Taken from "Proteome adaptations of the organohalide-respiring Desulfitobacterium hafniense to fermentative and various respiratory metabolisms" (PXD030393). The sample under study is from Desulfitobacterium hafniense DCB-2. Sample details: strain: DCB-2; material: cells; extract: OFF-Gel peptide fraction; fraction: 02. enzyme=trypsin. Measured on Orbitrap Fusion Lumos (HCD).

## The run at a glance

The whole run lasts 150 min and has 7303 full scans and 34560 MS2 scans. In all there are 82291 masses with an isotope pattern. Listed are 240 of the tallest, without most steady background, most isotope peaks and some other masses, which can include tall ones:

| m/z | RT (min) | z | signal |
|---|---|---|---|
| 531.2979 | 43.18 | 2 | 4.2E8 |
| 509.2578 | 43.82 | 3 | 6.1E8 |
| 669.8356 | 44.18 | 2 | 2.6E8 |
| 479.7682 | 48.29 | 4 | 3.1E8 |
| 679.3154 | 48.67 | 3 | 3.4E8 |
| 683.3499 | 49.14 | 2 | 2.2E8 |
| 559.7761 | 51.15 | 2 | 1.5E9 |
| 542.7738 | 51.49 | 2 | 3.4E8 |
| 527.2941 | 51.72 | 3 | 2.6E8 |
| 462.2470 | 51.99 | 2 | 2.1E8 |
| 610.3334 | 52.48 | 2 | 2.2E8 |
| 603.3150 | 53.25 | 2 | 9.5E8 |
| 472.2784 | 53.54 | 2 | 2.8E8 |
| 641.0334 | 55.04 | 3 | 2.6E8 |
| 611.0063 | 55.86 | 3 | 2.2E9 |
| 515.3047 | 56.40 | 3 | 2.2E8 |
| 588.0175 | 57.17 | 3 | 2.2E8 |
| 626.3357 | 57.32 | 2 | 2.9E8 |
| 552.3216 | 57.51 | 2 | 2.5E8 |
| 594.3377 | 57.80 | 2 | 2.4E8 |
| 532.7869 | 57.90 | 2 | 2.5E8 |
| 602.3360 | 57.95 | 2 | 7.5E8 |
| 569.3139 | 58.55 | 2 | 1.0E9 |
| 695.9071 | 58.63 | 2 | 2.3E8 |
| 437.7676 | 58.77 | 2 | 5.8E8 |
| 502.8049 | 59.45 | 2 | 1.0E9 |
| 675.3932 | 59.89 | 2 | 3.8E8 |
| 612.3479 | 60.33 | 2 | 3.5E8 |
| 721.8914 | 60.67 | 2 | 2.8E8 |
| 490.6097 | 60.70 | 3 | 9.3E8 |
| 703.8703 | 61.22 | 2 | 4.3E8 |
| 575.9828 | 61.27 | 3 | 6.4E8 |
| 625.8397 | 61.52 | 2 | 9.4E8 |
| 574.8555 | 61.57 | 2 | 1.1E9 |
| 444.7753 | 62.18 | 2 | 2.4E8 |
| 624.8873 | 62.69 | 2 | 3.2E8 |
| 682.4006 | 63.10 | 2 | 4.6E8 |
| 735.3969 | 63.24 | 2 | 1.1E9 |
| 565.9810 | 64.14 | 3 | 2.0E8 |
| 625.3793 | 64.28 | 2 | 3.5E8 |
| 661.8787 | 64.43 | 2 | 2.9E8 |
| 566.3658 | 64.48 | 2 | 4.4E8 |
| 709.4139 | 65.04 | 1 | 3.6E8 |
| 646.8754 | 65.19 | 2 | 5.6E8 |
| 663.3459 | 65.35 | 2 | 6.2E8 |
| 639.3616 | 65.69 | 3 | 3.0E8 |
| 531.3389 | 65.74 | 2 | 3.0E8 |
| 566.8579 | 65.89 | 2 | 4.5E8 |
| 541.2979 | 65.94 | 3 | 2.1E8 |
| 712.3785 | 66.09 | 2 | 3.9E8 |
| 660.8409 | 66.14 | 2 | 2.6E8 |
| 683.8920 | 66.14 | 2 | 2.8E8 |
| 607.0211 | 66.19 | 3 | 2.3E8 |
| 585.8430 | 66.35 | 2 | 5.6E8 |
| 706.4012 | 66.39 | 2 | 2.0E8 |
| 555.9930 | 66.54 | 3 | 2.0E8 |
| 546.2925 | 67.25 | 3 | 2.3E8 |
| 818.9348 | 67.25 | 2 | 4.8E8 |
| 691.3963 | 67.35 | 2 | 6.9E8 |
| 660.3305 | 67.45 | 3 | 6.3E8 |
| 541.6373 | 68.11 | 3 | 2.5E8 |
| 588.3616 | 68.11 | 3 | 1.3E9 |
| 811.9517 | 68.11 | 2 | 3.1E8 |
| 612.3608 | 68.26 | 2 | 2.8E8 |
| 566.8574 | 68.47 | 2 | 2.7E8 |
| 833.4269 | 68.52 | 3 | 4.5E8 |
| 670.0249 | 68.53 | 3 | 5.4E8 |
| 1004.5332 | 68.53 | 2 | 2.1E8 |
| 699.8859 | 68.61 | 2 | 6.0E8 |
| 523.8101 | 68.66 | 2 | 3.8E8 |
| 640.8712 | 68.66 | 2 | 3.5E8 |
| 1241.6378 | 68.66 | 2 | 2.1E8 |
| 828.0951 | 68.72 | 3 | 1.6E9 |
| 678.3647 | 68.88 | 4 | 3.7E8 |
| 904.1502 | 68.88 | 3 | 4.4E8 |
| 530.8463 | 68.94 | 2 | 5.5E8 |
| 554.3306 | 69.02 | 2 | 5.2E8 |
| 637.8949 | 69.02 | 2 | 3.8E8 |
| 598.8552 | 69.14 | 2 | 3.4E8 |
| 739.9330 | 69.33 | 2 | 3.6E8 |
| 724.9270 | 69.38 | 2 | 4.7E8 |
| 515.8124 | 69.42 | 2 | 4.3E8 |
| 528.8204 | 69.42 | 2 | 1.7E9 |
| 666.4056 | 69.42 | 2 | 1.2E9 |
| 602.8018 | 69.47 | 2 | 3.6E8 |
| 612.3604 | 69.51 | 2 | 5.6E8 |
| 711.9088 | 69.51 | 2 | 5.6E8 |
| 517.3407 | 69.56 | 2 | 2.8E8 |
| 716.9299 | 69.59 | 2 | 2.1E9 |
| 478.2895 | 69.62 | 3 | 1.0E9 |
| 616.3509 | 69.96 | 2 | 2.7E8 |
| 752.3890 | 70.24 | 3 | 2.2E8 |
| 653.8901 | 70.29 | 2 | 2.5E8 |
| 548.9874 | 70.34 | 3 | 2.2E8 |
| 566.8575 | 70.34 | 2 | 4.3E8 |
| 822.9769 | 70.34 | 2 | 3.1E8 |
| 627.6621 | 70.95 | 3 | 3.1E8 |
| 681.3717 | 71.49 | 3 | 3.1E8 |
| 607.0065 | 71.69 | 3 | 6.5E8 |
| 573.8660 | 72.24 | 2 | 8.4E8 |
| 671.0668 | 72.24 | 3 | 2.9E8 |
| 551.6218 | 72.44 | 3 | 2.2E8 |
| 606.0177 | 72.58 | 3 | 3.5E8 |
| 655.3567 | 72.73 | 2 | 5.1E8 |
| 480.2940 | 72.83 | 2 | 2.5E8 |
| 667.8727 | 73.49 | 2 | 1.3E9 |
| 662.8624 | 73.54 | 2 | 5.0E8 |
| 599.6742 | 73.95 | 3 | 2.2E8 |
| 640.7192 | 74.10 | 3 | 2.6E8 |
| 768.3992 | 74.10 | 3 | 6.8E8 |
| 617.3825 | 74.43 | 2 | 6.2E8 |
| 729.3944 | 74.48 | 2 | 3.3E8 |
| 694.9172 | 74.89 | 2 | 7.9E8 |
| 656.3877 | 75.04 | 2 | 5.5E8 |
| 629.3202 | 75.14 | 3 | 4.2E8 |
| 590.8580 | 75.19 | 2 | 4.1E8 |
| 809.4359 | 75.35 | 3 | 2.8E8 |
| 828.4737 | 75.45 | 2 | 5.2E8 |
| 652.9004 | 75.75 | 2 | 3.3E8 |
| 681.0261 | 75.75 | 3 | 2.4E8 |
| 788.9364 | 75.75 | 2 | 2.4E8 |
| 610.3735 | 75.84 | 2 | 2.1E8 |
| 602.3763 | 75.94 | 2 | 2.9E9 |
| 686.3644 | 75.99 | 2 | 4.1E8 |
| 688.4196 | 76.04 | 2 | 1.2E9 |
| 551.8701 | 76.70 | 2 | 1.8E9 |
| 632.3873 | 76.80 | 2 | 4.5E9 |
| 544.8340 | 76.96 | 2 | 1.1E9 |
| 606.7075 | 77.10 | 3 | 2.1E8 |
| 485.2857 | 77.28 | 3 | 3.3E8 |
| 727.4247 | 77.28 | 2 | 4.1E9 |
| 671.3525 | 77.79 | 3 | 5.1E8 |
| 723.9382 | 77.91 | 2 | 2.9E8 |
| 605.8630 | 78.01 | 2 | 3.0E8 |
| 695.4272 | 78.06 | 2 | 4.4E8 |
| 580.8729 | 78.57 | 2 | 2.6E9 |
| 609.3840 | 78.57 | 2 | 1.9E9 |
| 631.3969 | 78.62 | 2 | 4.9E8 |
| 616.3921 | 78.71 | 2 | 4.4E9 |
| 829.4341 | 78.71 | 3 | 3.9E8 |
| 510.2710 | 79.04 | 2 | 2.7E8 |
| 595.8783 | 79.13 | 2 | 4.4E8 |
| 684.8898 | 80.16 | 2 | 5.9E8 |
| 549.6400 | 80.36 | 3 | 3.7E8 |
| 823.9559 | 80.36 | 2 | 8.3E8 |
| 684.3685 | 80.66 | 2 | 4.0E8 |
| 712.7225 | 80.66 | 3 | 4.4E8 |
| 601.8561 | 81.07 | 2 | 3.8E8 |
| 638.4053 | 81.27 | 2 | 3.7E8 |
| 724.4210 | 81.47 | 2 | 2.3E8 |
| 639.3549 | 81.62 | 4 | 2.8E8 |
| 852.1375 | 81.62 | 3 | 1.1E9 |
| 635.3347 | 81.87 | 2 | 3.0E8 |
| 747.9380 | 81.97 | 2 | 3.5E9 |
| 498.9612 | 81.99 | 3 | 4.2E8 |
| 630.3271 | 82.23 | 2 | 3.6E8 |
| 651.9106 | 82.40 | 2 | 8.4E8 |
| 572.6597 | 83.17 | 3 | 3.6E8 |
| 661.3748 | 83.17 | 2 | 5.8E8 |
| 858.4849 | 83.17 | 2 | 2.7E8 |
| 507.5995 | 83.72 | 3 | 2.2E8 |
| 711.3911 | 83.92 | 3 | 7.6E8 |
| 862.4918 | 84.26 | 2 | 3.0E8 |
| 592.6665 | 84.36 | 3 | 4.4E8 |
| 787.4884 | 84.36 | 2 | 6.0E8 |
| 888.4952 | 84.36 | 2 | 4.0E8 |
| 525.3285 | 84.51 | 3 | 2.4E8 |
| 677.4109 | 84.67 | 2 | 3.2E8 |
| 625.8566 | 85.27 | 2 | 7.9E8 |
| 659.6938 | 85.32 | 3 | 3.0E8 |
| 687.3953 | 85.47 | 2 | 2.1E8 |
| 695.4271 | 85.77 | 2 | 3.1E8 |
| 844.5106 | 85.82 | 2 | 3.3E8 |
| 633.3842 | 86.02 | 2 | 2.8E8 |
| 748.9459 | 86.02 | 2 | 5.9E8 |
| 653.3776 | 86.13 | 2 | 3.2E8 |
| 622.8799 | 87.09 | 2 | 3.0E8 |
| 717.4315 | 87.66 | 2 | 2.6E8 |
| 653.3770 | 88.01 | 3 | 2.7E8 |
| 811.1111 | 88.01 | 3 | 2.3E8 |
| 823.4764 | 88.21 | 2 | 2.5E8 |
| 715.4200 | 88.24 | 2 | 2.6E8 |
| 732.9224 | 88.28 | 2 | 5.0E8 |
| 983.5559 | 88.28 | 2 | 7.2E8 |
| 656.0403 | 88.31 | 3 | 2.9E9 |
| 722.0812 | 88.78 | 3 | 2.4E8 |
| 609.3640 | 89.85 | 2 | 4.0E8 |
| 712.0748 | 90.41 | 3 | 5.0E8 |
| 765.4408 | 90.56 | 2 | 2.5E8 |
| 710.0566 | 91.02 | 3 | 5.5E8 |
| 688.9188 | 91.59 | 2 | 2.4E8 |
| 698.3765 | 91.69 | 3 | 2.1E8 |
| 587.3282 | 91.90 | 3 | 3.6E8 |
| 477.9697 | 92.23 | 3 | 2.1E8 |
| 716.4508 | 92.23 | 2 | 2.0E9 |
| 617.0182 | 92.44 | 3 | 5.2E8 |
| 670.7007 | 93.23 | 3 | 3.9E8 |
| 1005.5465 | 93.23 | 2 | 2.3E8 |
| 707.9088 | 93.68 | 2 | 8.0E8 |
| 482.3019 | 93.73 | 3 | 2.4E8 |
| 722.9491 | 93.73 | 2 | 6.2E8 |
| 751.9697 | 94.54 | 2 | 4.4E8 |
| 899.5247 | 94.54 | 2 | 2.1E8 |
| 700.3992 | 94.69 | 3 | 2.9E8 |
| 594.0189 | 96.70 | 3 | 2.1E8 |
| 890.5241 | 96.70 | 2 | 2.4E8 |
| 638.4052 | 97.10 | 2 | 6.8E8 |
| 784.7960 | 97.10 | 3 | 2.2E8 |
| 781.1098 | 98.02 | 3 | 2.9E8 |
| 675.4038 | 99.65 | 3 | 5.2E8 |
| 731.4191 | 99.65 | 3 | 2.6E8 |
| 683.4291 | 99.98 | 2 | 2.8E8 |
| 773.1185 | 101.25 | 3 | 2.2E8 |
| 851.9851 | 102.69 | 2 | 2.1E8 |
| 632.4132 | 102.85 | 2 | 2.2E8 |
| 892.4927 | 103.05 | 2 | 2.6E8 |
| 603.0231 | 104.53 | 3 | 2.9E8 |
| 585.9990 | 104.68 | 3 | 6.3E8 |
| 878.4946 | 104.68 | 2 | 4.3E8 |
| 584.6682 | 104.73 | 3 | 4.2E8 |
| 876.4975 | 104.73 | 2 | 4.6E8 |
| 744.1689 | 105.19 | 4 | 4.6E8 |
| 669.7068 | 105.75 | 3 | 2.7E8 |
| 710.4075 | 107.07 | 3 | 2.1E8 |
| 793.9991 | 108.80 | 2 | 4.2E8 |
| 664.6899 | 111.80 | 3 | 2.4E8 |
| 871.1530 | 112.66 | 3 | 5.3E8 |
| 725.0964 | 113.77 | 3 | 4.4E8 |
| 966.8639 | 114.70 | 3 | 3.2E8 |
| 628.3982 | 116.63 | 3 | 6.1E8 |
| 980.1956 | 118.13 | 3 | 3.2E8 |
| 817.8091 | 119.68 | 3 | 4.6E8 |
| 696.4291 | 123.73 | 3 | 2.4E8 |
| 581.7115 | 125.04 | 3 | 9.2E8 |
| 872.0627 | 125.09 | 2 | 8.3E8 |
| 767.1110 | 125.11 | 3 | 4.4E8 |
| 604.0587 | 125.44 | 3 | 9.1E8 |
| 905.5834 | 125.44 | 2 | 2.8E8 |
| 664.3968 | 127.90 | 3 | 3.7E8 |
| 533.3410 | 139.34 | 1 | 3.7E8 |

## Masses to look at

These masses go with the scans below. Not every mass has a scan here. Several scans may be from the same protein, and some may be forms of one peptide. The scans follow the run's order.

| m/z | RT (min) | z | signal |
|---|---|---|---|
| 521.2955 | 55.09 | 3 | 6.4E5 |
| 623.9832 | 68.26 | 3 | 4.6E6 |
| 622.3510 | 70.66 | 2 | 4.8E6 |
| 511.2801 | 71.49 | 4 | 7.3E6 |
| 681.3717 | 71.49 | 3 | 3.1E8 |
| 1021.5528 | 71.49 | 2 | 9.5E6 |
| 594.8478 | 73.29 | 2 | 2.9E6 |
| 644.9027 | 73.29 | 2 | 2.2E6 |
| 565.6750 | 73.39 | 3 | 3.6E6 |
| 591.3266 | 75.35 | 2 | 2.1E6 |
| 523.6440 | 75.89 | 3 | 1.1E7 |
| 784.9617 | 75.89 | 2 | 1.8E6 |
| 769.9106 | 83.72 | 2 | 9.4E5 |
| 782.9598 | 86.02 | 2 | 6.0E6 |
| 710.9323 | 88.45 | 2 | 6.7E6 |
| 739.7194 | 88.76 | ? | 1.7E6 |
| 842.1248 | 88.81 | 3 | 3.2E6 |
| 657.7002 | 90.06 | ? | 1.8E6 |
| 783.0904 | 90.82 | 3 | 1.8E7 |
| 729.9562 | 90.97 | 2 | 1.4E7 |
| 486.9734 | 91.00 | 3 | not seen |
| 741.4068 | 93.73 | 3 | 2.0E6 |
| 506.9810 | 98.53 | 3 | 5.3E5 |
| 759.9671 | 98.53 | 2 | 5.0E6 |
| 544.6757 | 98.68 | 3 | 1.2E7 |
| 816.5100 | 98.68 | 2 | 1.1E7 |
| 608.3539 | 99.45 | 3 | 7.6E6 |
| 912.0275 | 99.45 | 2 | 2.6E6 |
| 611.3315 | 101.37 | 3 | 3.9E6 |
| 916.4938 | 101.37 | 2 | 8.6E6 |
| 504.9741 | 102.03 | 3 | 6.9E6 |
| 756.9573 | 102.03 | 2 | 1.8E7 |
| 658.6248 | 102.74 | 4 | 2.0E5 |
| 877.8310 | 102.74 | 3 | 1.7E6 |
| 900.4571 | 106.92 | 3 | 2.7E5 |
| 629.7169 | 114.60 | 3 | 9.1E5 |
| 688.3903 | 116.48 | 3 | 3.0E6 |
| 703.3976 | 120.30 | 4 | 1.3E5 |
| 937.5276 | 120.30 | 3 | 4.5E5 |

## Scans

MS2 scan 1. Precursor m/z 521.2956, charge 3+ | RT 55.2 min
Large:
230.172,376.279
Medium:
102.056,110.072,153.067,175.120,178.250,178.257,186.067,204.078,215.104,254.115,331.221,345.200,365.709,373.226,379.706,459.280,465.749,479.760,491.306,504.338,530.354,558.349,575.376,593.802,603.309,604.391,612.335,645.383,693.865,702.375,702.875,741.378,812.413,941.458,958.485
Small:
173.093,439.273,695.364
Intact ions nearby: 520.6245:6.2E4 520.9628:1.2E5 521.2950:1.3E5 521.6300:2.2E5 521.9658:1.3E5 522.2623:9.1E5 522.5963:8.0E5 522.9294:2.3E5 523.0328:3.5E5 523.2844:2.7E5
Rank 1: (tmt)-NREEAELDK(tmt)
Confidence: 99%
Matched peaks: [(230.172, "whole tag"), (376.279, "y1"), (491.306, "y2"), (593.802, "b8(2+)"), (741.378, "b4-NH3"), (604.391, "y3"), (102.056, "imm(E)"), (612.335, "b3-NH3"), (941.458, "b6-NH3"), (379.706, "b4(2+)"), (958.485, "b6"), (812.413, "b5-NH3")]

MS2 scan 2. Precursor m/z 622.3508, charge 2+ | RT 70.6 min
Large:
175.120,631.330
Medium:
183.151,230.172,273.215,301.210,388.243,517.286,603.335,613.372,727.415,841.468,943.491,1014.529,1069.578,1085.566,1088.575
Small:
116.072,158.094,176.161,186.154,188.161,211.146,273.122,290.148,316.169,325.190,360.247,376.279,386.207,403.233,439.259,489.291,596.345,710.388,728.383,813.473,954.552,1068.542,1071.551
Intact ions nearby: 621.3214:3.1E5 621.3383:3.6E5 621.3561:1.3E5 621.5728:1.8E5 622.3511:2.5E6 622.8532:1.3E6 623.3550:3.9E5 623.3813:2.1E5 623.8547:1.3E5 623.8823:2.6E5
Rank 1: (tmt)-ASENPLLDR
Confidence: 99%
Matched peaks: [(631.330, "b4"), (175.120, "y1"), (230.172, "whole tag"), (517.286, "b3"), (943.491, "y8"), (841.468, "b6"), (1069.578, "b8"), (727.415, "y6"), (301.210, "b1"), (613.372, "y5"), (183.151, "internal-PL-CO"), (273.215, "a1"), (388.243, "b2"), (603.335, "a4"), (728.383, "b5"), (273.122, "y2-NH3"), (489.291, "a3"), (211.146, "internal-PL"), (158.094, "y1-NH3"), (813.473, "a6"), (710.388, "y6-NH3"), (596.345, "y5-NH3"), (439.259, "internal-PLLD"), (290.148, "y2"), (325.190, "internal-NPL"), (386.207, "y3-NH3"), (954.552, "b7"), (403.233, "y3"), (360.247, "a2")]

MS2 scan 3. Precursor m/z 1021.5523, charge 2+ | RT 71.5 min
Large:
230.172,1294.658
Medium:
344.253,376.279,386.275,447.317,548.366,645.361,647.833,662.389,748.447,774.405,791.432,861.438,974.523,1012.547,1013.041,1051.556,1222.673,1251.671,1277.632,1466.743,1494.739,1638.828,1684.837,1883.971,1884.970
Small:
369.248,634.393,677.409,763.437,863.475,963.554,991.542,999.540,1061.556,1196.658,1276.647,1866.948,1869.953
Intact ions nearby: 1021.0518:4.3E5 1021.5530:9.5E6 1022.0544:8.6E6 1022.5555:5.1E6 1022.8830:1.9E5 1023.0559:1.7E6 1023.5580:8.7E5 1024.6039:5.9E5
Rank 1: (tmt)-RFEESLSTDAETAK(tmt)
Confidence: 99%
Matched peaks: [(1294.658, "b9"), (230.172, "whole tag"), (748.447, "y5"), (376.279, "y1"), (1013.041, "prec-NH3(2+)"), (548.366, "y3"), (1277.632, "b9-NH3"), (447.317, "y2"), (791.432, "b4"), (386.275, "b1"), (861.438, "b5-NH3"), (1012.547, "prec-H2O(2+)"), (662.389, "b3"), (774.405, "b4-NH3"), (647.833, "b9(2+)"), (974.523, "b6-NH3"), (1494.739, "b11"), (1051.556, "y8"), (645.361, "b3-NH3"), (1466.743, "a11"), (1638.828, "y13-H2O"), (1251.671, "y10"), (763.437, "a4"), (634.393, "a3"), (963.554, "a6"), (677.409, "y4"), (991.542, "b6"), (1061.556, "b7-NH3"), (1276.647, "b9-H2O"), (863.475, "y6")]

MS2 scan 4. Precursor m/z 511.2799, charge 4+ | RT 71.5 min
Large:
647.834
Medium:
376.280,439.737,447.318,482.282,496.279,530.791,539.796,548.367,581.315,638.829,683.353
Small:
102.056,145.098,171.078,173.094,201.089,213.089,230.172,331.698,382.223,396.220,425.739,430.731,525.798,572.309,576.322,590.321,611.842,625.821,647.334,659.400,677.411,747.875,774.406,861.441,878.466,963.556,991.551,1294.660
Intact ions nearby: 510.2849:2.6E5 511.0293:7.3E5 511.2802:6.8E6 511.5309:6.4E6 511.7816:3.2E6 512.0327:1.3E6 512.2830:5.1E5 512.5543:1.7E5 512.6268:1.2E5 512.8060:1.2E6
The same neutral mass as scan 3, at another charge and at about the same time. Recurring here: scan 3's b6, b9, b9(2+), y1, y2, y3 and y4.
Rank 1: (tmt)-RFEESLSTDAETAK(tmt)
Confidence: 99%
Matched peaks: [(647.834, "b9(2+)"), (376.280, "y1"), (447.318, "y2"), (548.367, "y3"), (439.737, "b5(2+)"), (539.796, "b7(2+)"), (496.279, "b6(2+)"), (683.353, "b10(2+)"), (581.315, "b8-H2O(2+)"), (530.791, "b7-H2O(2+)"), (638.829, "b9-H2O(2+)"), (230.172, "whole tag"), (102.056, "imm(E)"), (659.400, "y4-H2O"), (396.220, "b4(2+)"), (145.098, "internal-TA-CO"), (590.321, "b8(2+)"), (861.441, "b5-NH3"), (747.875, "b11(2+)"), (878.466, "b5"), (677.411, "y4"), (963.556, "a6"), (1294.660, "b9"), (991.551, "b6"), (331.698, "b3(2+)"), (173.094, "internal-TA"), (774.406, "b4-NH3"), (430.731, "b5-H2O(2+)"), (201.089, "internal-AE")]

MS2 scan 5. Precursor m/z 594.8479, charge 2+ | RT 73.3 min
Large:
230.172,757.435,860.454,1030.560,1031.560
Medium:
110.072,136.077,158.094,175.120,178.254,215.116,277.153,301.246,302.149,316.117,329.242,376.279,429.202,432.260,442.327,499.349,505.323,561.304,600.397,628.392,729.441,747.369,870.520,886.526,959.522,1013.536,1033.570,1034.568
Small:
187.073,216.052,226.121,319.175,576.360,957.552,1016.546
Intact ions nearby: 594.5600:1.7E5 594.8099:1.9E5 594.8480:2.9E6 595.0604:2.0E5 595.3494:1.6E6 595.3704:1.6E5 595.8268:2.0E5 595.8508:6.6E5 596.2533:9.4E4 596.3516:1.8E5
Rank 1: (tmt)-VLGEEISGR
Confidence: 99%
Matched peaks: [(230.172, "whole tag"), (757.435, "b5"), (860.454, "y8"), (628.392, "b4"), (329.242, "b1"), (301.246, "a1"), (175.120, "y1"), (747.369, "y7"), (432.260, "y4"), (158.094, "y1-NH3"), (561.304, "y5"), (302.149, "y3-NH3"), (442.327, "b2"), (429.202, "internal-LGEE"), (729.441, "a5"), (870.520, "b6"), (215.116, "y2-NH3"), (499.349, "b3"), (316.117, "internal-GEE"), (600.397, "a4"), (957.552, "b7"), (319.175, "y3"), (187.073, "internal-GE")]

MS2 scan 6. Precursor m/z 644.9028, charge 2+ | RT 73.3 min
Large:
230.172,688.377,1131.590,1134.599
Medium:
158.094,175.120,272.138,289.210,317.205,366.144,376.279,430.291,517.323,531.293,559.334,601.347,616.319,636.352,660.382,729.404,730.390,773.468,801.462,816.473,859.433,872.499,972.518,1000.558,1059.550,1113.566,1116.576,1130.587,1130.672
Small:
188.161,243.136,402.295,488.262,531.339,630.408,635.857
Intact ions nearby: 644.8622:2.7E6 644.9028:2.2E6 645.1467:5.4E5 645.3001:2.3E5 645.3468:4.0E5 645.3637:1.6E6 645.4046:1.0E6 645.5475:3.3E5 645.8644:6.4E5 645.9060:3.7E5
Rank 1: (tmt)-QEEILAK(tmt)
Confidence: 60%
Not ruled out: (tmt)-QEEIAIK(tmt), 30%
Another sequence also explains some of the peaks.
Matched peaks (top candidate): [(230.172, "whole tag"), (376.279, "y1"), (616.319, "b3"), (430.291, "y2-NH3"), (729.404, "b4")]

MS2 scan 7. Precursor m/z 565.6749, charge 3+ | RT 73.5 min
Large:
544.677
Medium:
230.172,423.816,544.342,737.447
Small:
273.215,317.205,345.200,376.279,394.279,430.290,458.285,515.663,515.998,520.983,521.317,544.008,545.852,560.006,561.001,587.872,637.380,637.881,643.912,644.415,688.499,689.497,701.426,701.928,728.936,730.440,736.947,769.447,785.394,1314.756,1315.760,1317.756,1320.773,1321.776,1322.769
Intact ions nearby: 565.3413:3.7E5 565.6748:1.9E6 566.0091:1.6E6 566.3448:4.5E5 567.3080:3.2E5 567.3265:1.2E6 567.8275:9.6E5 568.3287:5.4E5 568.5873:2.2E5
Rank 1: (tmt)-DLM(ox)EDLK(tmt)K(tmt)
Confidence: 90%
Matched peaks: [(544.342, "prec-CH4SO(3+)"), (423.816, "y3(2+)"), (230.172, "whole tag"), (785.394, "b5-CH4SO"), (345.200, "b1"), (376.279, "y1"), (317.205, "a1"), (430.290, "a2"), (458.285, "b2"), (545.852, "y5(2+)")]

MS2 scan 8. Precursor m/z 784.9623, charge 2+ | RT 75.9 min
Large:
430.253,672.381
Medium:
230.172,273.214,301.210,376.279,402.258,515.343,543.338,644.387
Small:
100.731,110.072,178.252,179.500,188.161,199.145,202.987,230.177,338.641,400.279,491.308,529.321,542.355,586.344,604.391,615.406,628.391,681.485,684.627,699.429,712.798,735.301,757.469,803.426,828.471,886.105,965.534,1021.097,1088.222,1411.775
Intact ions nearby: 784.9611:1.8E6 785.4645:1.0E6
Rank 1: (tmt)-AVEGLEHLDK(tmt)
Confidence: 99%
Matched peaks: [(230.172, "whole tag"), (301.210, "b1"), (376.279, "y1"), (273.214, "a1"), (586.344, "b4"), (400.279, "b2"), (110.072, "imm(H)"), (529.321, "b3"), (828.471, "b6"), (965.534, "b7"), (491.308, "y2"), (699.429, "b5"), (604.391, "y3")]

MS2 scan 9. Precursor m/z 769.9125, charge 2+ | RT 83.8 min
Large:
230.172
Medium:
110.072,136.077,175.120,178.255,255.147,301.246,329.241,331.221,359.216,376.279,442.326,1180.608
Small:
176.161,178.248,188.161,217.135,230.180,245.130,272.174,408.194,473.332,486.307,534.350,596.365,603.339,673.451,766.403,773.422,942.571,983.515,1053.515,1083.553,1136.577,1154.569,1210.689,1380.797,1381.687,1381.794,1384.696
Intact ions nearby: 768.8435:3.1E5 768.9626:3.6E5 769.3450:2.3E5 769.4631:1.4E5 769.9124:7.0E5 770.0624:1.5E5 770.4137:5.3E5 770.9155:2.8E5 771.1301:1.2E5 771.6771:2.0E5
Rank 1: (tmt)-EPFYTGETLPR
Confidence: 99%
Matched peaks: [(230.172, "whole tag"), (1180.608, "y10"), (359.216, "b1"), (331.221, "a1"), (255.147, "y2-NH3"), (175.120, "y1"), (136.077, "imm(Y)"), (1053.515, "b7"), (486.307, "y4"), (272.174, "y2"), (1154.569, "b8"), (1083.553, "y9"), (408.194, "internal-PFY"), (773.422, "y7"), (766.403, "b4"), (603.339, "b3")]

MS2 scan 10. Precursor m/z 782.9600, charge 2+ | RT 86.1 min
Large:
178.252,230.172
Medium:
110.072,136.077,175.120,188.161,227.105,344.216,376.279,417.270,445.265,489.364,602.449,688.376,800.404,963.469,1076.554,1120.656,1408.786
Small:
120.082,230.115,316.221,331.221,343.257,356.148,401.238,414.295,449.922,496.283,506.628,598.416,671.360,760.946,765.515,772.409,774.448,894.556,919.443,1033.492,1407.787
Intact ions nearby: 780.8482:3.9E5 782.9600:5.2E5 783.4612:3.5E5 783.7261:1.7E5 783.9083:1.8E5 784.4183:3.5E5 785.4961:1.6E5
Rank 1: (tmt)-NTPEEYLIK(tmt)
Confidence: 99%
Matched peaks: [(230.172, "whole tag"), (344.216, "b1"), (376.279, "y1"), (800.404, "b5"), (445.265, "b2"), (1120.656, "y7"), (136.077, "imm(Y)"), (417.270, "a2"), (963.469, "b6"), (489.364, "y2"), (227.105, "internal-PE"), (1076.554, "b7"), (602.449, "y3"), (774.448, "prec-NH3(2+)"), (765.515, "y4"), (894.556, "y5"), (356.148, "internal-PEE"), (316.221, "a1"), (671.360, "b4"), (772.409, "a5")]

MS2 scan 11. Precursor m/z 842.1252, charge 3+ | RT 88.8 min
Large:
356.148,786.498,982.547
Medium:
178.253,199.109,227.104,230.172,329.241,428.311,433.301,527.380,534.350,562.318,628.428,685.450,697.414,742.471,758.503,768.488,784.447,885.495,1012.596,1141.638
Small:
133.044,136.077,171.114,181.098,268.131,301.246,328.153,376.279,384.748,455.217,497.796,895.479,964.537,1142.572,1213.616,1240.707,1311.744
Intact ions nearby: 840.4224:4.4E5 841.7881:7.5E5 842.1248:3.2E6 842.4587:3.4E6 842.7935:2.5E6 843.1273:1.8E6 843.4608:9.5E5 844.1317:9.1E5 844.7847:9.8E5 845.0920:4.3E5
Rank 1: (tmt)-VVVTGTPEEVAAC(cam)PTSYTGK(tmt)
Confidence: 99%
Matched peaks: [(786.498, "b6"), (356.148, "internal-PEE"), (982.547, "y7"), (227.104, "internal-PE"), (230.172, "whole tag"), (1141.638, "b9"), (534.350, "y3"), (527.380, "b3"), (685.450, "b5"), (428.311, "b2"), (433.301, "y2"), (784.447, "y5"), (758.503, "a6"), (628.428, "b4"), (329.241, "b1"), (768.488, "b6-H2O"), (697.414, "y4"), (199.109, "internal-TP"), (1012.596, "b8"), (885.495, "y6"), (376.279, "y1"), (171.114, "internal-VA"), (133.044, "imm(C(cam))"), (1142.572, "y8"), (964.537, "y7-H2O"), (328.153, "internal-TPE"), (455.217, "internal-PEEV"), (301.246, "a1"), (1213.616, "y9"), (1240.707, "b10"), (1311.744, "b11"), (181.098, "internal-TP-H2O"), (136.077, "imm(Y)")]

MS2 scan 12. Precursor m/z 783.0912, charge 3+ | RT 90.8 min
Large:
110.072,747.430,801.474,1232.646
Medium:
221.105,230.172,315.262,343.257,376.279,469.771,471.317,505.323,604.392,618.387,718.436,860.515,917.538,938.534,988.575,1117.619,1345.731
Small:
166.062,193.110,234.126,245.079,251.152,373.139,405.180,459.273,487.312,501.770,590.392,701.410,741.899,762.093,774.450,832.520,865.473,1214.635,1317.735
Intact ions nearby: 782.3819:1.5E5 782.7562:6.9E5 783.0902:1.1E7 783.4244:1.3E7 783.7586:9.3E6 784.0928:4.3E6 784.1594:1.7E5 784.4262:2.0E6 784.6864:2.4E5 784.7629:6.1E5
Rank 1: (tmt)-IQFEIGAEDIHM(ox)NVEK(tmt)
Confidence: 99%
Matched peaks: [(1232.646, "b9"), (747.430, "b4"), (801.474, "y5-CH4SO"), (110.072, "imm(H)"), (718.436, "y4"), (230.172, "whole tag"), (505.323, "y2"), (860.515, "b5"), (471.317, "b2"), (917.538, "b6"), (376.279, "y1"), (1345.731, "b10"), (604.392, "y3"), (343.257, "b1"), (618.387, "b3"), (938.534, "y6-CH4SO"), (988.575, "b7"), (469.771, "y6-CH4SO(2+)"), (1117.619, "b8"), (315.262, "a1"), (251.152, "internal-IH"), (865.473, "y5"), (701.410, "y4-NH3"), (501.770, "y6(2+)"), (590.392, "a3"), (373.139, "internal-GAED"), (832.520, "a5"), (741.899, "b11(2+)"), (1317.735, "a10"), (1214.635, "b9-H2O"), (487.312, "y2-H2O"), (405.180, "internal-QFE"), (245.079, "internal-ED")]

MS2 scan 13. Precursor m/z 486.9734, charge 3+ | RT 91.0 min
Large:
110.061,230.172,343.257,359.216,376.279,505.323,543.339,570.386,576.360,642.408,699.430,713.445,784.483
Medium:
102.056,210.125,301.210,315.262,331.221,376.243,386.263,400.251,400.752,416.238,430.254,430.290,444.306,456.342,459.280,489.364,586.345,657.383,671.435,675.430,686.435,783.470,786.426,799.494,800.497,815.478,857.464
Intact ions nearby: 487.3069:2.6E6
Rank 1: (tmt)-VEQAEALLK(tmt)
Confidence: 85%
Matched peaks: [(230.172, "whole tag"), (376.279, "y1"), (489.364, "y2"), (102.056, "imm(E)"), (586.345, "b3"), (786.426, "b5"), (657.383, "b4"), (857.464, "b6"), (430.290, "a2")]

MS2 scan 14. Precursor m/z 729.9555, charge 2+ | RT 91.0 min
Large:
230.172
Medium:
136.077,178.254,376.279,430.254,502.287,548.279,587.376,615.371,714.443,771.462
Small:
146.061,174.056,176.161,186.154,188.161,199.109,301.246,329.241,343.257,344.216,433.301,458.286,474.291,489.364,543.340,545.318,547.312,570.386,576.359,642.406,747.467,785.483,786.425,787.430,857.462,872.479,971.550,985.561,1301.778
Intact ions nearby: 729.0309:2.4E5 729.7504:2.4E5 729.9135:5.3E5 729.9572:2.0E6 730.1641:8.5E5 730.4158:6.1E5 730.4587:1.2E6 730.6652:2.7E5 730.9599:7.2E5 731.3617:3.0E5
The same neutral mass as scan 13, at another charge and at about the same time. Recurring here: scan 13's b5, b6, y1 and y2.
Rank 1: (tmt)-VEQAEALLK(tmt)
Confidence: 90%
Matched peaks: [(230.172, "whole tag"), (376.279, "y1"), (458.286, "b2"), (489.364, "y2"), (329.241, "b1"), (857.462, "b6"), (301.246, "a1"), (786.425, "b5")]

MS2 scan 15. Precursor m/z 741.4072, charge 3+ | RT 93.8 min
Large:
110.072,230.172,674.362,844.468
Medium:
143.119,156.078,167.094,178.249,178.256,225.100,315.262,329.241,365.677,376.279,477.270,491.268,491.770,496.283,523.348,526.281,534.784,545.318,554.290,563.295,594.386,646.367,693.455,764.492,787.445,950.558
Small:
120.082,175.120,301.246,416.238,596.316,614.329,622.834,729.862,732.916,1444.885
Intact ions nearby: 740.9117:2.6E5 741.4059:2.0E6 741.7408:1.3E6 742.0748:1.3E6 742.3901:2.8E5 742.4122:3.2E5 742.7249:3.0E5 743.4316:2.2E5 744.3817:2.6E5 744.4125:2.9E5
Rank 1: (tmt)-VTDELGHSGFGEAVAFK(tmt)
Confidence: 99%
Matched peaks: [(110.072, "imm(H)"), (844.468, "b6"), (230.172, "whole tag"), (674.362, "b4"), (376.279, "y1"), (594.386, "y3"), (545.318, "b3"), (523.348, "y2"), (787.445, "b5"), (693.455, "y4"), (329.241, "b1"), (764.492, "y5"), (534.784, "b8(2+)"), (491.770, "b7(2+) M+1"), (950.558, "y7"), (491.268, "b7(2+)"), (554.290, "b9-H2O(2+)"), (646.367, "a4"), (225.100, "internal-HS"), (563.295, "b9(2+)"), (729.862, "b12(2+)"), (120.082, "imm(F)"), (301.246, "a1")]

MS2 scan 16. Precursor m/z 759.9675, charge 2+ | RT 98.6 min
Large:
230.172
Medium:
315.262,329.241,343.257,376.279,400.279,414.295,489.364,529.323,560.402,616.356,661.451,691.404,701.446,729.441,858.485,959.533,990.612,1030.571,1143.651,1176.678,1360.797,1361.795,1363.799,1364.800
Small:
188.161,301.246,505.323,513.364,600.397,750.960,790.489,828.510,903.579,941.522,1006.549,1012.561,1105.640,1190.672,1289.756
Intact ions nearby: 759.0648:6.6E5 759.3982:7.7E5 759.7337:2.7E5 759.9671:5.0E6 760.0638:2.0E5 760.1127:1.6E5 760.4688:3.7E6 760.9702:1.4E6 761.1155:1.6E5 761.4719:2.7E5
Rank 1: (tmt)-LADSLETALK(tmt)
Confidence: 99%
Matched peaks: [(230.172, "whole tag"), (529.323, "b3"), (376.279, "y1"), (729.441, "b5"), (858.485, "b6"), (990.612, "y7"), (343.257, "b1"), (616.356, "b4"), (661.451, "y4"), (489.364, "y2"), (1030.571, "b8"), (959.533, "b7"), (1176.678, "y9"), (315.262, "a1"), (414.295, "b2"), (560.402, "y3"), (1143.651, "b9"), (701.446, "a5"), (790.489, "y5"), (1105.640, "y8"), (941.522, "b7-H2O"), (1012.561, "b8-H2O"), (750.960, "prec-H2O(2+)"), (903.579, "y6")]

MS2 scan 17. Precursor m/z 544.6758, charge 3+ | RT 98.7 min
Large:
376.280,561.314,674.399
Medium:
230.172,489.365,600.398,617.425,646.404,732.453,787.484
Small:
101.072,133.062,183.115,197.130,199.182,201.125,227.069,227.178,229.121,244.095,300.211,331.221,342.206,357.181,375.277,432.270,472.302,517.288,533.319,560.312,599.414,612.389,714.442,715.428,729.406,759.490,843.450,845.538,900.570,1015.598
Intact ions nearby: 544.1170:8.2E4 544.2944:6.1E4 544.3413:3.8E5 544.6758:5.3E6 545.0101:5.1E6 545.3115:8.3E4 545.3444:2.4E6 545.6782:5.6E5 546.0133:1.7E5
Rank 1: (tmt)-TTEIILDQIK(tmt)
Confidence: 99%
Matched peaks: [(674.399, "b4"), (561.314, "b3"), (376.280, "y1"), (787.484, "b5"), (489.365, "y2"), (732.453, "y4"), (617.425, "y3"), (600.398, "y3-NH3"), (646.404, "a4"), (230.172, "whole tag"), (533.319, "a3"), (845.538, "y5"), (1015.598, "b7"), (244.095, "internal-DQ"), (229.121, "internal-LD"), (432.270, "b2"), (759.490, "a5"), (331.221, "b1"), (900.570, "b6"), (199.182, "internal-II-CO"), (201.125, "internal-LD-CO"), (357.181, "internal-LDQ"), (715.428, "y4-NH3"), (101.072, "imm(Q)"), (227.178, "internal-II"), (342.206, "internal-ILD"), (599.414, "y3-H2O"), (714.442, "y4-H2O")]

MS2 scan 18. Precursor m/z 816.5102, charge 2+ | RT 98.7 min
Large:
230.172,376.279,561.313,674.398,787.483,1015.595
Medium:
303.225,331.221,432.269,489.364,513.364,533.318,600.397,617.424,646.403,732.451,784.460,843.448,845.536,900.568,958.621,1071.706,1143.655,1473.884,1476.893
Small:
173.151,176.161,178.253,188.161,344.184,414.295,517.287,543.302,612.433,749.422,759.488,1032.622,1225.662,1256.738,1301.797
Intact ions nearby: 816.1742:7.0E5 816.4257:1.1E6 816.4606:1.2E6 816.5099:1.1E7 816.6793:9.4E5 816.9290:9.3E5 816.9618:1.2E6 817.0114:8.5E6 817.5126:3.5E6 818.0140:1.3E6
Same neutral mass as scan 17, at another charge and at about the same time. Recurring here: that scan's b5, b6, b7, y1, y2, y3, y4 and y5.
Rank 1: (tmt)-TTEIILDQIK(tmt)
Confidence: 99%
Matched peaks: [(561.313, "b3"), (230.172, "whole tag"), (674.398, "b4"), (1015.595, "b7"), (787.483, "b5"), (376.279, "y1"), (617.424, "y3"), (845.536, "y5"), (732.451, "y4"), (533.318, "a3"), (331.221, "b1"), (958.621, "y6"), (1143.655, "b8"), (900.568, "b6"), (489.364, "y2"), (646.403, "a4"), (432.269, "b2"), (600.397, "y3-NH3"), (1071.706, "y7"), (303.225, "a1"), (1301.797, "y9"), (1256.738, "b9"), (759.488, "a5"), (344.184, "internal-TEI"), (543.302, "b3-H2O")]

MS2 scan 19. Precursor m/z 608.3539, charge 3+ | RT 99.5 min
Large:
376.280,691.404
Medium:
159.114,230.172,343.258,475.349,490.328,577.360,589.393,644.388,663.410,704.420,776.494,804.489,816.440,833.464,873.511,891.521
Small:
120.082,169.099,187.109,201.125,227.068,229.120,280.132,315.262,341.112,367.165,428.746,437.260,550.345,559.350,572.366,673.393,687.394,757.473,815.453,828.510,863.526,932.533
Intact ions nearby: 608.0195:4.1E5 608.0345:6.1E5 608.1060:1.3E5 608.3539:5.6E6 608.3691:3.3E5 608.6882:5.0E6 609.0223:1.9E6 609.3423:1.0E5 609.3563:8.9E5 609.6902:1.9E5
Rank 1: (tmt)-LFSNLSVEDNVK(tmt)
Confidence: 99%
Matched peaks: [(691.404, "b4"), (376.280, "y1"), (873.511, "b6-H2O"), (891.521, "b6"), (230.172, "whole tag"), (804.489, "b5"), (490.328, "b2"), (704.420, "y4"), (833.464, "y5"), (589.393, "y3"), (577.360, "b3"), (475.349, "y2"), (343.258, "b1"), (663.410, "a4"), (776.494, "a5"), (816.440, "y5-NH3"), (159.114, "internal-SV-CO"), (815.453, "y5-H2O"), (673.393, "b4-H2O"), (559.350, "b3-H2O"), (687.394, "y4-NH3"), (932.533, "y6"), (315.262, "a1"), (201.125, "internal-LS"), (572.366, "y3-NH3"), (863.526, "a6"), (169.099, "internal-SV-H2O"), (187.109, "internal-SV"), (120.082, "imm(F)"), (229.120, "internal-VE")]

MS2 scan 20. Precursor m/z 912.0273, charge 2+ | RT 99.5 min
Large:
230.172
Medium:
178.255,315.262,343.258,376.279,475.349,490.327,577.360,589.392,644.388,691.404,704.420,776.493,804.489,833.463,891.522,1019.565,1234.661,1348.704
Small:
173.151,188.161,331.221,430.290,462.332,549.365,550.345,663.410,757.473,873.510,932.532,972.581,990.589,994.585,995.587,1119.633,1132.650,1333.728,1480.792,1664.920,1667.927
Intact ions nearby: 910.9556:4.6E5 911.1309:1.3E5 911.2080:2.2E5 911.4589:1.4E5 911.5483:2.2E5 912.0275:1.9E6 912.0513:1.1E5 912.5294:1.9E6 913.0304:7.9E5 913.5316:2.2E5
The same neutral mass as scan 19, at another charge and at about the same time. Shared peaks include scan 19's b5, b6, y1, y2, y3, y4, y5 and y6.
Rank 1: (tmt)-LFSNLSVEDNVK(tmt)
Confidence: 99%
Matched peaks: [(230.172, "whole tag"), (376.279, "y1"), (691.404, "b4"), (343.258, "b1"), (589.392, "y3"), (891.522, "b6"), (315.262, "a1"), (804.489, "b5"), (1019.565, "y7"), (490.327, "b2"), (1234.661, "b9"), (577.360, "b3"), (833.463, "y5"), (776.493, "a5"), (704.420, "y4"), (1348.704, "b10"), (475.349, "y2"), (873.510, "b6-H2O"), (932.532, "y6"), (663.410, "a4"), (462.332, "a2"), (972.581, "b7-H2O"), (1333.728, "y10"), (990.589, "b7"), (1132.650, "y8"), (1119.633, "b8"), (549.365, "a3"), (1480.792, "y11")]

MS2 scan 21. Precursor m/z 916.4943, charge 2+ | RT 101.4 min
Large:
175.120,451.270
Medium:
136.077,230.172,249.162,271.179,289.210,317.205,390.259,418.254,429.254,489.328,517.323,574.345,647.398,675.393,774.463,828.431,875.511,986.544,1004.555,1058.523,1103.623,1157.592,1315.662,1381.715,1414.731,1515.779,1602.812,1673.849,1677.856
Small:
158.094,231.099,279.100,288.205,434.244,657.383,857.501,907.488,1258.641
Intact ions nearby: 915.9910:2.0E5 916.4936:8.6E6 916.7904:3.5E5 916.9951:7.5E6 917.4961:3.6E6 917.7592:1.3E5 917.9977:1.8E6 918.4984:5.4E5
Rank 1: (tmt)-STVGTVTEVYDYLR
Confidence: 99%
Matched peaks: [(451.270, "y3"), (175.120, "y1"), (230.172, "whole tag"), (1004.555, "b8"), (1315.662, "y11"), (675.393, "b5"), (418.254, "b2"), (774.463, "b6"), (317.205, "b1"), (136.077, "imm(Y)"), (828.431, "y6"), (1381.715, "b11"), (517.323, "b3"), (574.345, "b4"), (1103.623, "b9"), (1058.523, "y8"), (489.328, "a3"), (875.511, "b7"), (390.259, "a2"), (1414.731, "y12"), (1515.779, "y13"), (289.210, "a1"), (271.179, "y2-NH3"), (1157.592, "y9"), (647.398, "a5"), (986.544, "b8-H2O"), (657.383, "b5-H2O"), (231.099, "internal-TE"), (279.100, "internal-YD"), (857.501, "b7-H2O"), (1258.641, "y10"), (288.205, "y2"), (907.488, "prec-H2O(2+)"), (434.244, "y3-NH3"), (158.094, "y1-NH3")]

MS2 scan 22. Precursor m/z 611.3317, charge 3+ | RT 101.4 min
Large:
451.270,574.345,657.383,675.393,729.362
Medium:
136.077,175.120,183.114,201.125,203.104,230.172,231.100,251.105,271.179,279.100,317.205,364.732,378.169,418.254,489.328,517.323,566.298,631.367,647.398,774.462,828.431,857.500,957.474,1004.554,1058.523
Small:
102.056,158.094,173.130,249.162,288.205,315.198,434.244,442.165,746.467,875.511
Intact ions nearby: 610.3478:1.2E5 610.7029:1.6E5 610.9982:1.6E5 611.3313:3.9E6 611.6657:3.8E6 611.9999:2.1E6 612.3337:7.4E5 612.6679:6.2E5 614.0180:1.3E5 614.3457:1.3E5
Same neutral mass as scan 21, in a different charge state and at about the same time. The peaks in common include scan 21's b6, b7, b8, y1, y2, y3, y6 and y8.
Rank 1: (tmt)-STVGTVTEVYDYLR
Confidence: 99%
Matched peaks: [(675.393, "b5"), (729.362, "y5"), (451.270, "y3"), (574.345, "b4"), (657.383, "b5-H2O"), (828.431, "y6"), (175.120, "y1"), (517.323, "b3"), (136.077, "imm(Y)"), (418.254, "b2"), (1058.523, "y8"), (647.398, "a5"), (566.298, "y4"), (231.100, "internal-TE"), (957.474, "y7"), (774.462, "b6"), (279.100, "internal-YD"), (203.104, "internal-TE-CO"), (230.172, "whole tag"), (857.500, "b7-H2O"), (489.328, "a3"), (201.125, "internal-TV"), (271.179, "y2-NH3"), (183.114, "internal-TV-H2O"), (317.205, "b1"), (1004.554, "b8"), (251.105, "internal-YD-CO"), (378.169, "internal-VYD"), (288.205, "y2"), (875.511, "b7"), (434.244, "y3-NH3"), (442.165, "internal-YDY"), (102.056, "imm(E)"), (158.094, "y1-NH3"), (746.467, "a6"), (173.130, "internal-TV-CO")]

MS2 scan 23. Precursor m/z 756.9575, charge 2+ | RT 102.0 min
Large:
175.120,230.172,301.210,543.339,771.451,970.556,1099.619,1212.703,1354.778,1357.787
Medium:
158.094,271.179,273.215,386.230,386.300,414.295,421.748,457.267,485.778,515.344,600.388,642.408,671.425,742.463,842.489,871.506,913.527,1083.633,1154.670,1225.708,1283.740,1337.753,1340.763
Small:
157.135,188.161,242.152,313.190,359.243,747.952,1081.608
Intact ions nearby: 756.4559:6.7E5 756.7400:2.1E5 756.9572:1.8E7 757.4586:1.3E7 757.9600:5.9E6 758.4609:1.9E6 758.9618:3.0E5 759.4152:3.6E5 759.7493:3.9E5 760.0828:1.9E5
Rank 1: (tmt)-ALEVEAAGLAALR
Confidence: 99%
Matched peaks: [(970.556, "b8"), (230.172, "whole tag"), (543.339, "b3"), (301.210, "b1"), (771.451, "b5"), (1212.703, "y12"), (175.120, "y1"), (1099.619, "y11"), (742.463, "y8"), (842.489, "b6"), (273.215, "a1"), (871.506, "y9"), (642.408, "b4"), (414.295, "b2"), (913.527, "b7"), (1083.633, "b9"), (1154.670, "b10"), (515.344, "a3"), (271.179, "y2-NH3"), (386.300, "a2"), (671.425, "y7"), (158.094, "y1-NH3"), (600.388, "y6"), (1225.708, "b11"), (747.952, "prec-H2O(2+)"), (1081.608, "y11-H2O"), (242.152, "internal-AGL"), (313.190, "internal-AAGL"), (359.243, "y3")]

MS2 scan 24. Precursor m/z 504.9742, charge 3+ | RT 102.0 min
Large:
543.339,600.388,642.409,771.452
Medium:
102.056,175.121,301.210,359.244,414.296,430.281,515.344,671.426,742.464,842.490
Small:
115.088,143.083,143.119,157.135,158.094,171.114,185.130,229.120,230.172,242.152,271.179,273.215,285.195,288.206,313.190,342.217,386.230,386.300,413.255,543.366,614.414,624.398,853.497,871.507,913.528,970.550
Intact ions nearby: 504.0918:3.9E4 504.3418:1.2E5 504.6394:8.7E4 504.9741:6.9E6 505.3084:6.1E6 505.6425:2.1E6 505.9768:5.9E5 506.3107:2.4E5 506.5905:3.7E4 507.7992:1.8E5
Same neutral mass as scan 23, at another charge and at about the same time. Shared peaks include that scan's b7, b8, y1, y3, y6, y7, y8 and y9.
Rank 1: (tmt)-ALEVEAAGLAALR
Confidence: 99%
Matched peaks: [(543.339, "b3"), (600.388, "y6"), (771.452, "b5"), (642.409, "b4"), (430.281, "y4"), (671.426, "y7"), (742.464, "y8"), (414.296, "b2"), (175.121, "y1"), (102.056, "imm(E)"), (842.490, "b6"), (359.244, "y3"), (301.210, "b1"), (515.344, "a3"), (242.152, "internal-AGL"), (543.366, "y5"), (970.550, "b8"), (271.179, "y2-NH3"), (313.190, "internal-AAGL"), (614.414, "a4"), (871.507, "y9"), (143.119, "internal-GL-CO"), (230.172, "whole tag"), (342.217, "y3-NH3"), (158.094, "y1-NH3"), (288.206, "y2"), (229.120, "internal-EV"), (185.130, "internal-LA"), (115.088, "internal-AA-CO"), (386.300, "a2"), (157.135, "internal-LA-CO"), (853.497, "y9-H2O"), (624.398, "b4-H2O"), (273.215, "a1"), (913.528, "b7"), (143.083, "internal-AA"), (413.255, "y4-NH3"), (171.114, "internal-GL")]

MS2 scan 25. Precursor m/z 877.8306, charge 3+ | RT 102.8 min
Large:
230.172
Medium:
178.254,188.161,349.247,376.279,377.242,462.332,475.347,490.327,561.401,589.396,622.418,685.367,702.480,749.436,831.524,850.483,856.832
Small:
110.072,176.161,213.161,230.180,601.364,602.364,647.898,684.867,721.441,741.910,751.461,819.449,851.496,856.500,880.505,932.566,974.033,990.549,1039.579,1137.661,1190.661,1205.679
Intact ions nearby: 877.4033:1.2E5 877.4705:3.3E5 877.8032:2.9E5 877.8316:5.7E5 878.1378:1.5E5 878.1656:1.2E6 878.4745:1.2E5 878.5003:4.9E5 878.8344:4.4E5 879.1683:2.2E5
Rank 1: (tmt)-FLVIETEEM(ox)GK(tmt)EEFVK(tmt)
Confidence: 99%
Matched peaks: [(230.172, "whole tag"), (377.242, "b1"), (589.396, "b3"), (490.327, "b2"), (376.279, "y1"), (702.480, "b4"), (349.247, "a1"), (831.524, "b5"), (622.418, "y3"), (462.332, "a2"), (561.401, "a3"), (475.347, "y2"), (751.461, "y4"), (647.898, "y7(2+)"), (856.500, "prec-CH4SO(3+)"), (1190.661, "b8"), (213.161, "internal-LV"), (932.566, "b6"), (880.505, "y5")]

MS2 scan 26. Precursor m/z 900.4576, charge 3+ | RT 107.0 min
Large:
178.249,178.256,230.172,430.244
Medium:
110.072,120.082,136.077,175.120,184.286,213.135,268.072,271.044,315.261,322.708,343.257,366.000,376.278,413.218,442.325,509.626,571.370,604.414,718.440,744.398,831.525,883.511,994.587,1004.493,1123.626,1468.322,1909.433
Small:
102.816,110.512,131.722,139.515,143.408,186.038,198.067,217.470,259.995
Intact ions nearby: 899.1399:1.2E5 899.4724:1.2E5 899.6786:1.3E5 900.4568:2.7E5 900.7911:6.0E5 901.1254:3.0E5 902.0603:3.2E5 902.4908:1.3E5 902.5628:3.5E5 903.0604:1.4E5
Rank 1: (tmt)-IVEFIYEQSGYHSIVC(cam)DPSAR
Confidence: 99%
Matched peaks: [(430.244, "y4"), (230.172, "whole tag"), (831.525, "b5"), (110.072, "imm(H)"), (343.257, "b1"), (136.077, "imm(Y)"), (718.440, "b4"), (571.370, "b3"), (120.082, "imm(F)"), (1004.493, "y9"), (175.120, "y1"), (994.587, "b6"), (1123.626, "b7"), (315.261, "a1"), (413.218, "y4-NH3"), (442.325, "b2")]

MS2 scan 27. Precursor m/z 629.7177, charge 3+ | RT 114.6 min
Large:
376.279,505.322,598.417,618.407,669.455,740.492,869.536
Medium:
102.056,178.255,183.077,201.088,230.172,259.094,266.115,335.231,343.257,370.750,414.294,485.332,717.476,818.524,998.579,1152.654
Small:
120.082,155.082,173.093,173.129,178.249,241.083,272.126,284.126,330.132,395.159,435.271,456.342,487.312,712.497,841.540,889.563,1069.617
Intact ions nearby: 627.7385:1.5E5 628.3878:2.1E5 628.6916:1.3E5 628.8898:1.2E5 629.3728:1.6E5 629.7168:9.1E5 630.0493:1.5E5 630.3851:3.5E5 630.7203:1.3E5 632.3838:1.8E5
Rank 1: (tmt)-LAALAAEEATVLEK(tmt)
Confidence: 99%
Matched peaks: [(669.455, "b5"), (618.407, "y3"), (505.322, "y2"), (740.492, "b6"), (598.417, "b4"), (376.279, "y1"), (869.536, "b7"), (485.332, "b3"), (230.172, "whole tag"), (201.088, "internal-AE"), (717.476, "y4"), (102.056, "imm(E)"), (414.294, "b2"), (259.094, "internal-EE"), (818.524, "y5"), (998.579, "b8"), (1152.654, "b10-H2O"), (183.077, "internal-AE-H2O"), (343.257, "b1"), (173.093, "internal-AT"), (241.083, "internal-EE-H2O"), (487.312, "y2-H2O"), (330.132, "internal-AEE"), (1069.617, "b9"), (155.082, "internal-AT-H2O"), (841.540, "a7"), (272.126, "internal-AAE"), (889.563, "y6"), (712.497, "a6")]

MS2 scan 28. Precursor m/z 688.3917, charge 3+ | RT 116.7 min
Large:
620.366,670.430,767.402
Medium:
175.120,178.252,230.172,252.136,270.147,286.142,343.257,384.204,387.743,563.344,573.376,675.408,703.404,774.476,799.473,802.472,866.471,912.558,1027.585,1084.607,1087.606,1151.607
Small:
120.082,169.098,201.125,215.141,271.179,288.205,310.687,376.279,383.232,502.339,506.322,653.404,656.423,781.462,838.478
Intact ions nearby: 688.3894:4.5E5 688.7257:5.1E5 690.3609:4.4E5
Rank 1: (tmt)-IYGGM(ox)VLGDLEPATLLR
Confidence: 99%
Matched peaks: [(670.430, "y6"), (620.366, "b4"), (767.402, "b5"), (1084.607, "y10"), (230.172, "whole tag"), (703.404, "b5-CH4SO"), (866.471, "b6"), (175.120, "y1"), (912.558, "y8"), (799.473, "y7"), (343.257, "b1"), (802.472, "b6-CH4SO"), (270.147, "internal-PAT"), (286.142, "internal-LGD"), (563.344, "b3"), (252.136, "internal-PAT-H2O"), (1087.606, "b9-CH4SO"), (1151.607, "b9"), (573.376, "y5"), (1027.585, "y9"), (169.098, "internal-PA"), (502.339, "y4"), (838.478, "a6"), (383.232, "internal-PATL"), (506.322, "b2"), (271.179, "y2-NH3"), (781.462, "y7-H2O"), (653.404, "y6-NH3"), (215.141, "internal-TL"), (288.205, "y2")]

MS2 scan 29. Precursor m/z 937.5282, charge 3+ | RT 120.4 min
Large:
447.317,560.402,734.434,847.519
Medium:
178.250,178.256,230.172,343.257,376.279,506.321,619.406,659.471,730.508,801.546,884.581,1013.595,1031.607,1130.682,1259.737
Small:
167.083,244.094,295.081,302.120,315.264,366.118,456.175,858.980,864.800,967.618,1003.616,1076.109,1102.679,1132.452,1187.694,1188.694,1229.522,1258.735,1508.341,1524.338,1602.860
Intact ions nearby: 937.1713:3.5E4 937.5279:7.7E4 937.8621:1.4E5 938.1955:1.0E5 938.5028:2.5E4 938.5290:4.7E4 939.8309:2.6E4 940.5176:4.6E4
Rank 1: (tmt)-IYLDLPSVGATENLM(ox)M(ox)AAVLAK(tmt)
Confidence: 99%
Matched peaks: [(734.434, "b4"), (847.519, "b5"), (560.402, "y3"), (447.317, "y2"), (659.471, "y4"), (376.279, "y1"), (230.172, "whole tag"), (1031.607, "b7"), (730.508, "y5"), (801.546, "y6"), (343.257, "b1"), (506.321, "b2"), (884.581, "y7-CH4SO"), (1013.595, "b7-H2O"), (619.406, "b3"), (1130.682, "b8"), (1188.694, "b9 M+1"), (295.081, "internal-M(ox)M(ox)"), (366.118, "internal-M(ox)M(ox)A"), (1003.616, "a7"), (1602.860, "b13"), (1258.735, "b10"), (1102.679, "a8"), (1187.694, "b9"), (244.094, "internal-EN"), (315.264, "a1")]

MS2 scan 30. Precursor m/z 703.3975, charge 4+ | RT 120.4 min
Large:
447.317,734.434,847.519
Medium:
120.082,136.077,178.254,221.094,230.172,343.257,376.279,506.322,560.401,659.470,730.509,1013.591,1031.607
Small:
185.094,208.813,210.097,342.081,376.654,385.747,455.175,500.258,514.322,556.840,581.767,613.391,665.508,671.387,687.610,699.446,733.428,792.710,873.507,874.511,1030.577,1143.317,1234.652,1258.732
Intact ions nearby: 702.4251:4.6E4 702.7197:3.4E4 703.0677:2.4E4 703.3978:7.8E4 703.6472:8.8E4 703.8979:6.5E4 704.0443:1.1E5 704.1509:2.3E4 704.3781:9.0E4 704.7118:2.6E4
The same neutral mass as scan 29, in a different charge state and at about the same time. Recurring here: scan 29's b5, b7, b10, y1, y2, y3, y4 and y5.
Rank 1: (tmt)-IYLDLPSVGATENLM(ox)M(ox)AAVLAK(tmt)
Confidence: 99%
Matched peaks: [(734.434, "b4"), (847.519, "b5"), (447.317, "y2"), (560.401, "y3"), (659.470, "y4"), (376.279, "y1"), (230.172, "whole tag"), (1013.591, "b7-H2O"), (1031.607, "b7"), (343.257, "b1"), (730.509, "y5"), (136.077, "imm(Y)"), (506.322, "b2"), (1258.732, "b10"), (185.094, "internal-PS"), (1234.652, "y21(2+)")]

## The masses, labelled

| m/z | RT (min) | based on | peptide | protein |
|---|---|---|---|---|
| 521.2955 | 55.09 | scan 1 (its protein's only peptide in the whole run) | (tmt)-NREEAELDK(tmt) | Transcriptional regulator, TetR family (B8G057) (rests on one peptide) |
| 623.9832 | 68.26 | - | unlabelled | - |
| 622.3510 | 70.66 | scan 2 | (tmt)-ASENPLLDR | GntR domain protein (B8FWM2) |
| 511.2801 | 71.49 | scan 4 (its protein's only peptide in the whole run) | (tmt)-RFEESLSTDAETAK(tmt) | rpsT (rests on one peptide) |
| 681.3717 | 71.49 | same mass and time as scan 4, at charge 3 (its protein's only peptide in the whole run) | (tmt)-RFEESLSTDAETAK(tmt) | rpsT (rests on one peptide) |
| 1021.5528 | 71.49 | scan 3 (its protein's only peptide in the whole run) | (tmt)-RFEESLSTDAETAK(tmt) | rpsT (rests on one peptide) |
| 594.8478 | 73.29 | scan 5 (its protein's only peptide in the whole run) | (tmt)-VLGEEISGR | Peptidase C39-like domain-containing protein (B8FYF9) (rests on one peptide) |
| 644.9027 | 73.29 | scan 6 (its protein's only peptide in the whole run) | (tmt)-QEEILAK(tmt) (uncertain) | DUF438 domain-containing protein (B8FW83), if the peptide is right (rests on one peptide) |
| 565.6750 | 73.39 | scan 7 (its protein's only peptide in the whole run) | (tmt)-DLM(ox)EDLK(tmt)K(tmt) | uvrC (rests on one peptide) |
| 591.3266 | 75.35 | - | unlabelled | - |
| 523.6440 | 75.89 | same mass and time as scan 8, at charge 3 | (tmt)-AVEGLEHLDK(tmt) | uvrA |
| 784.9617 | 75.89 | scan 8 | (tmt)-AVEGLEHLDK(tmt) | uvrA |
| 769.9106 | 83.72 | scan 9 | (tmt)-EPFYTGETLPR | menC |
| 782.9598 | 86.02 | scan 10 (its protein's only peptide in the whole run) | (tmt)-NTPEEYLIK(tmt) | metAA (rests on one peptide) |
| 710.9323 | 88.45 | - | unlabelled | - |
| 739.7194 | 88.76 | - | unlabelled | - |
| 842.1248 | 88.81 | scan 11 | (tmt)-VVVTGTPEEVAAC(cam)PTSYTGK(tmt) | uvrA |
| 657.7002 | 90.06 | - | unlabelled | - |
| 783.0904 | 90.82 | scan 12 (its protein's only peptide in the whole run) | (tmt)-IQFEIGAEDIHM(ox)NVEK(tmt) | argH (rests on one peptide) |
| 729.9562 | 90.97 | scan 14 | (tmt)-VEQAEALLK(tmt) | ExsB family protein (B8G2C3) |
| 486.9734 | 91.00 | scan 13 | (tmt)-VEQAEALLK(tmt) | ExsB family protein (B8G2C3) |
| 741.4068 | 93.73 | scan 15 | (tmt)-VTDELGHSGFGEAVAFK(tmt) | menC |
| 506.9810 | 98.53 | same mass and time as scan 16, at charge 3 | (tmt)-LADSLETALK(tmt) | uvrA |
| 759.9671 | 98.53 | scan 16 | (tmt)-LADSLETALK(tmt) | uvrA |
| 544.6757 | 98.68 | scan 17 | (tmt)-TTEIILDQIK(tmt) | GntR domain protein (B8FWM2) |
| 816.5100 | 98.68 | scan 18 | (tmt)-TTEIILDQIK(tmt) | GntR domain protein (B8FWM2) |
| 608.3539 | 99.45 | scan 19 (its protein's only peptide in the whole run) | (tmt)-LFSNLSVEDNVK(tmt) | ABC transporter related (B8G0I1) (rests on one peptide) |
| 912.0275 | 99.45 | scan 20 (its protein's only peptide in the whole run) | (tmt)-LFSNLSVEDNVK(tmt) | ABC transporter related (B8G0I1) (rests on one peptide) |
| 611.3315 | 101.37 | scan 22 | (tmt)-STVGTVTEVYDYLR | uvrA |
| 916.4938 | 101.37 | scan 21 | (tmt)-STVGTVTEVYDYLR | uvrA |
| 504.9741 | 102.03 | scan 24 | (tmt)-ALEVEAAGLAALR | GntR domain protein (B8FWM2) |
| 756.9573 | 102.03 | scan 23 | (tmt)-ALEVEAAGLAALR | GntR domain protein (B8FWM2) |
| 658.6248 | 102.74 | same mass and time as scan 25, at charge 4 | (tmt)-FLVIETEEM(ox)GK(tmt)EEFVK(tmt) | ExsB family protein (B8G2C3) |
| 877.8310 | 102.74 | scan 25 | (tmt)-FLVIETEEM(ox)GK(tmt)EEFVK(tmt) | ExsB family protein (B8G2C3) |
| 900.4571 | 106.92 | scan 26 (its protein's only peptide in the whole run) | (tmt)-IVEFIYEQSGYHSIVC(cam)DPSAR | Methyl-accepting chemotaxis sensory transducer (B8FWL9) (rests on one peptide) |
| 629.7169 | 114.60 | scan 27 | (tmt)-LAALAAEEATVLEK(tmt) | murA |
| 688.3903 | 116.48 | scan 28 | (tmt)-IYGGM(ox)VLGDLEPATLLR | menC |
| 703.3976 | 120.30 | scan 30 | (tmt)-IYLDLPSVGATENLM(ox)M(ox)AAVLAK(tmt) | murA |
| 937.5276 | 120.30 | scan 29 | (tmt)-IYLDLPSVGATENLM(ox)M(ox)AAVLAK(tmt) | murA |

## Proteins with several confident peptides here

- Scans 2, 17, 18, 23 and 24: 3 peptides of GntR domain protein (Dhaf_4519, B8FWM2). These scans cover residues 11-20, 106-118 and 158-166 of its 240 residues.
- Scans 8, 11, 16, 21 and 22: 4 peptides of UvrABC system protein A (uvrA, B8FYX7). These scans cover residues 98-111, 219-228, 674-683 and 914-933 of its 940 residues.
- Scans 9, 15 and 28: 3 peptides of o-succinylbenzoate synthase (menC, B8FTZ2). These scans cover residues 36-63 and 131-147 of its 378 residues.
- Scans 13, 14 and 25: 2 peptides of ExsB family protein (Dhaf_1385, B8G2C3). These scans cover residues 72-87 and 192-200 of its 267 residues.
- Scans 27, 29 and 30: 2 peptides of UDP-N-acetylglucosamine 1-carboxyvinyltransferase (murA, B8FT54). These scans cover residues 158-179 and 379-392 of its 419 residues.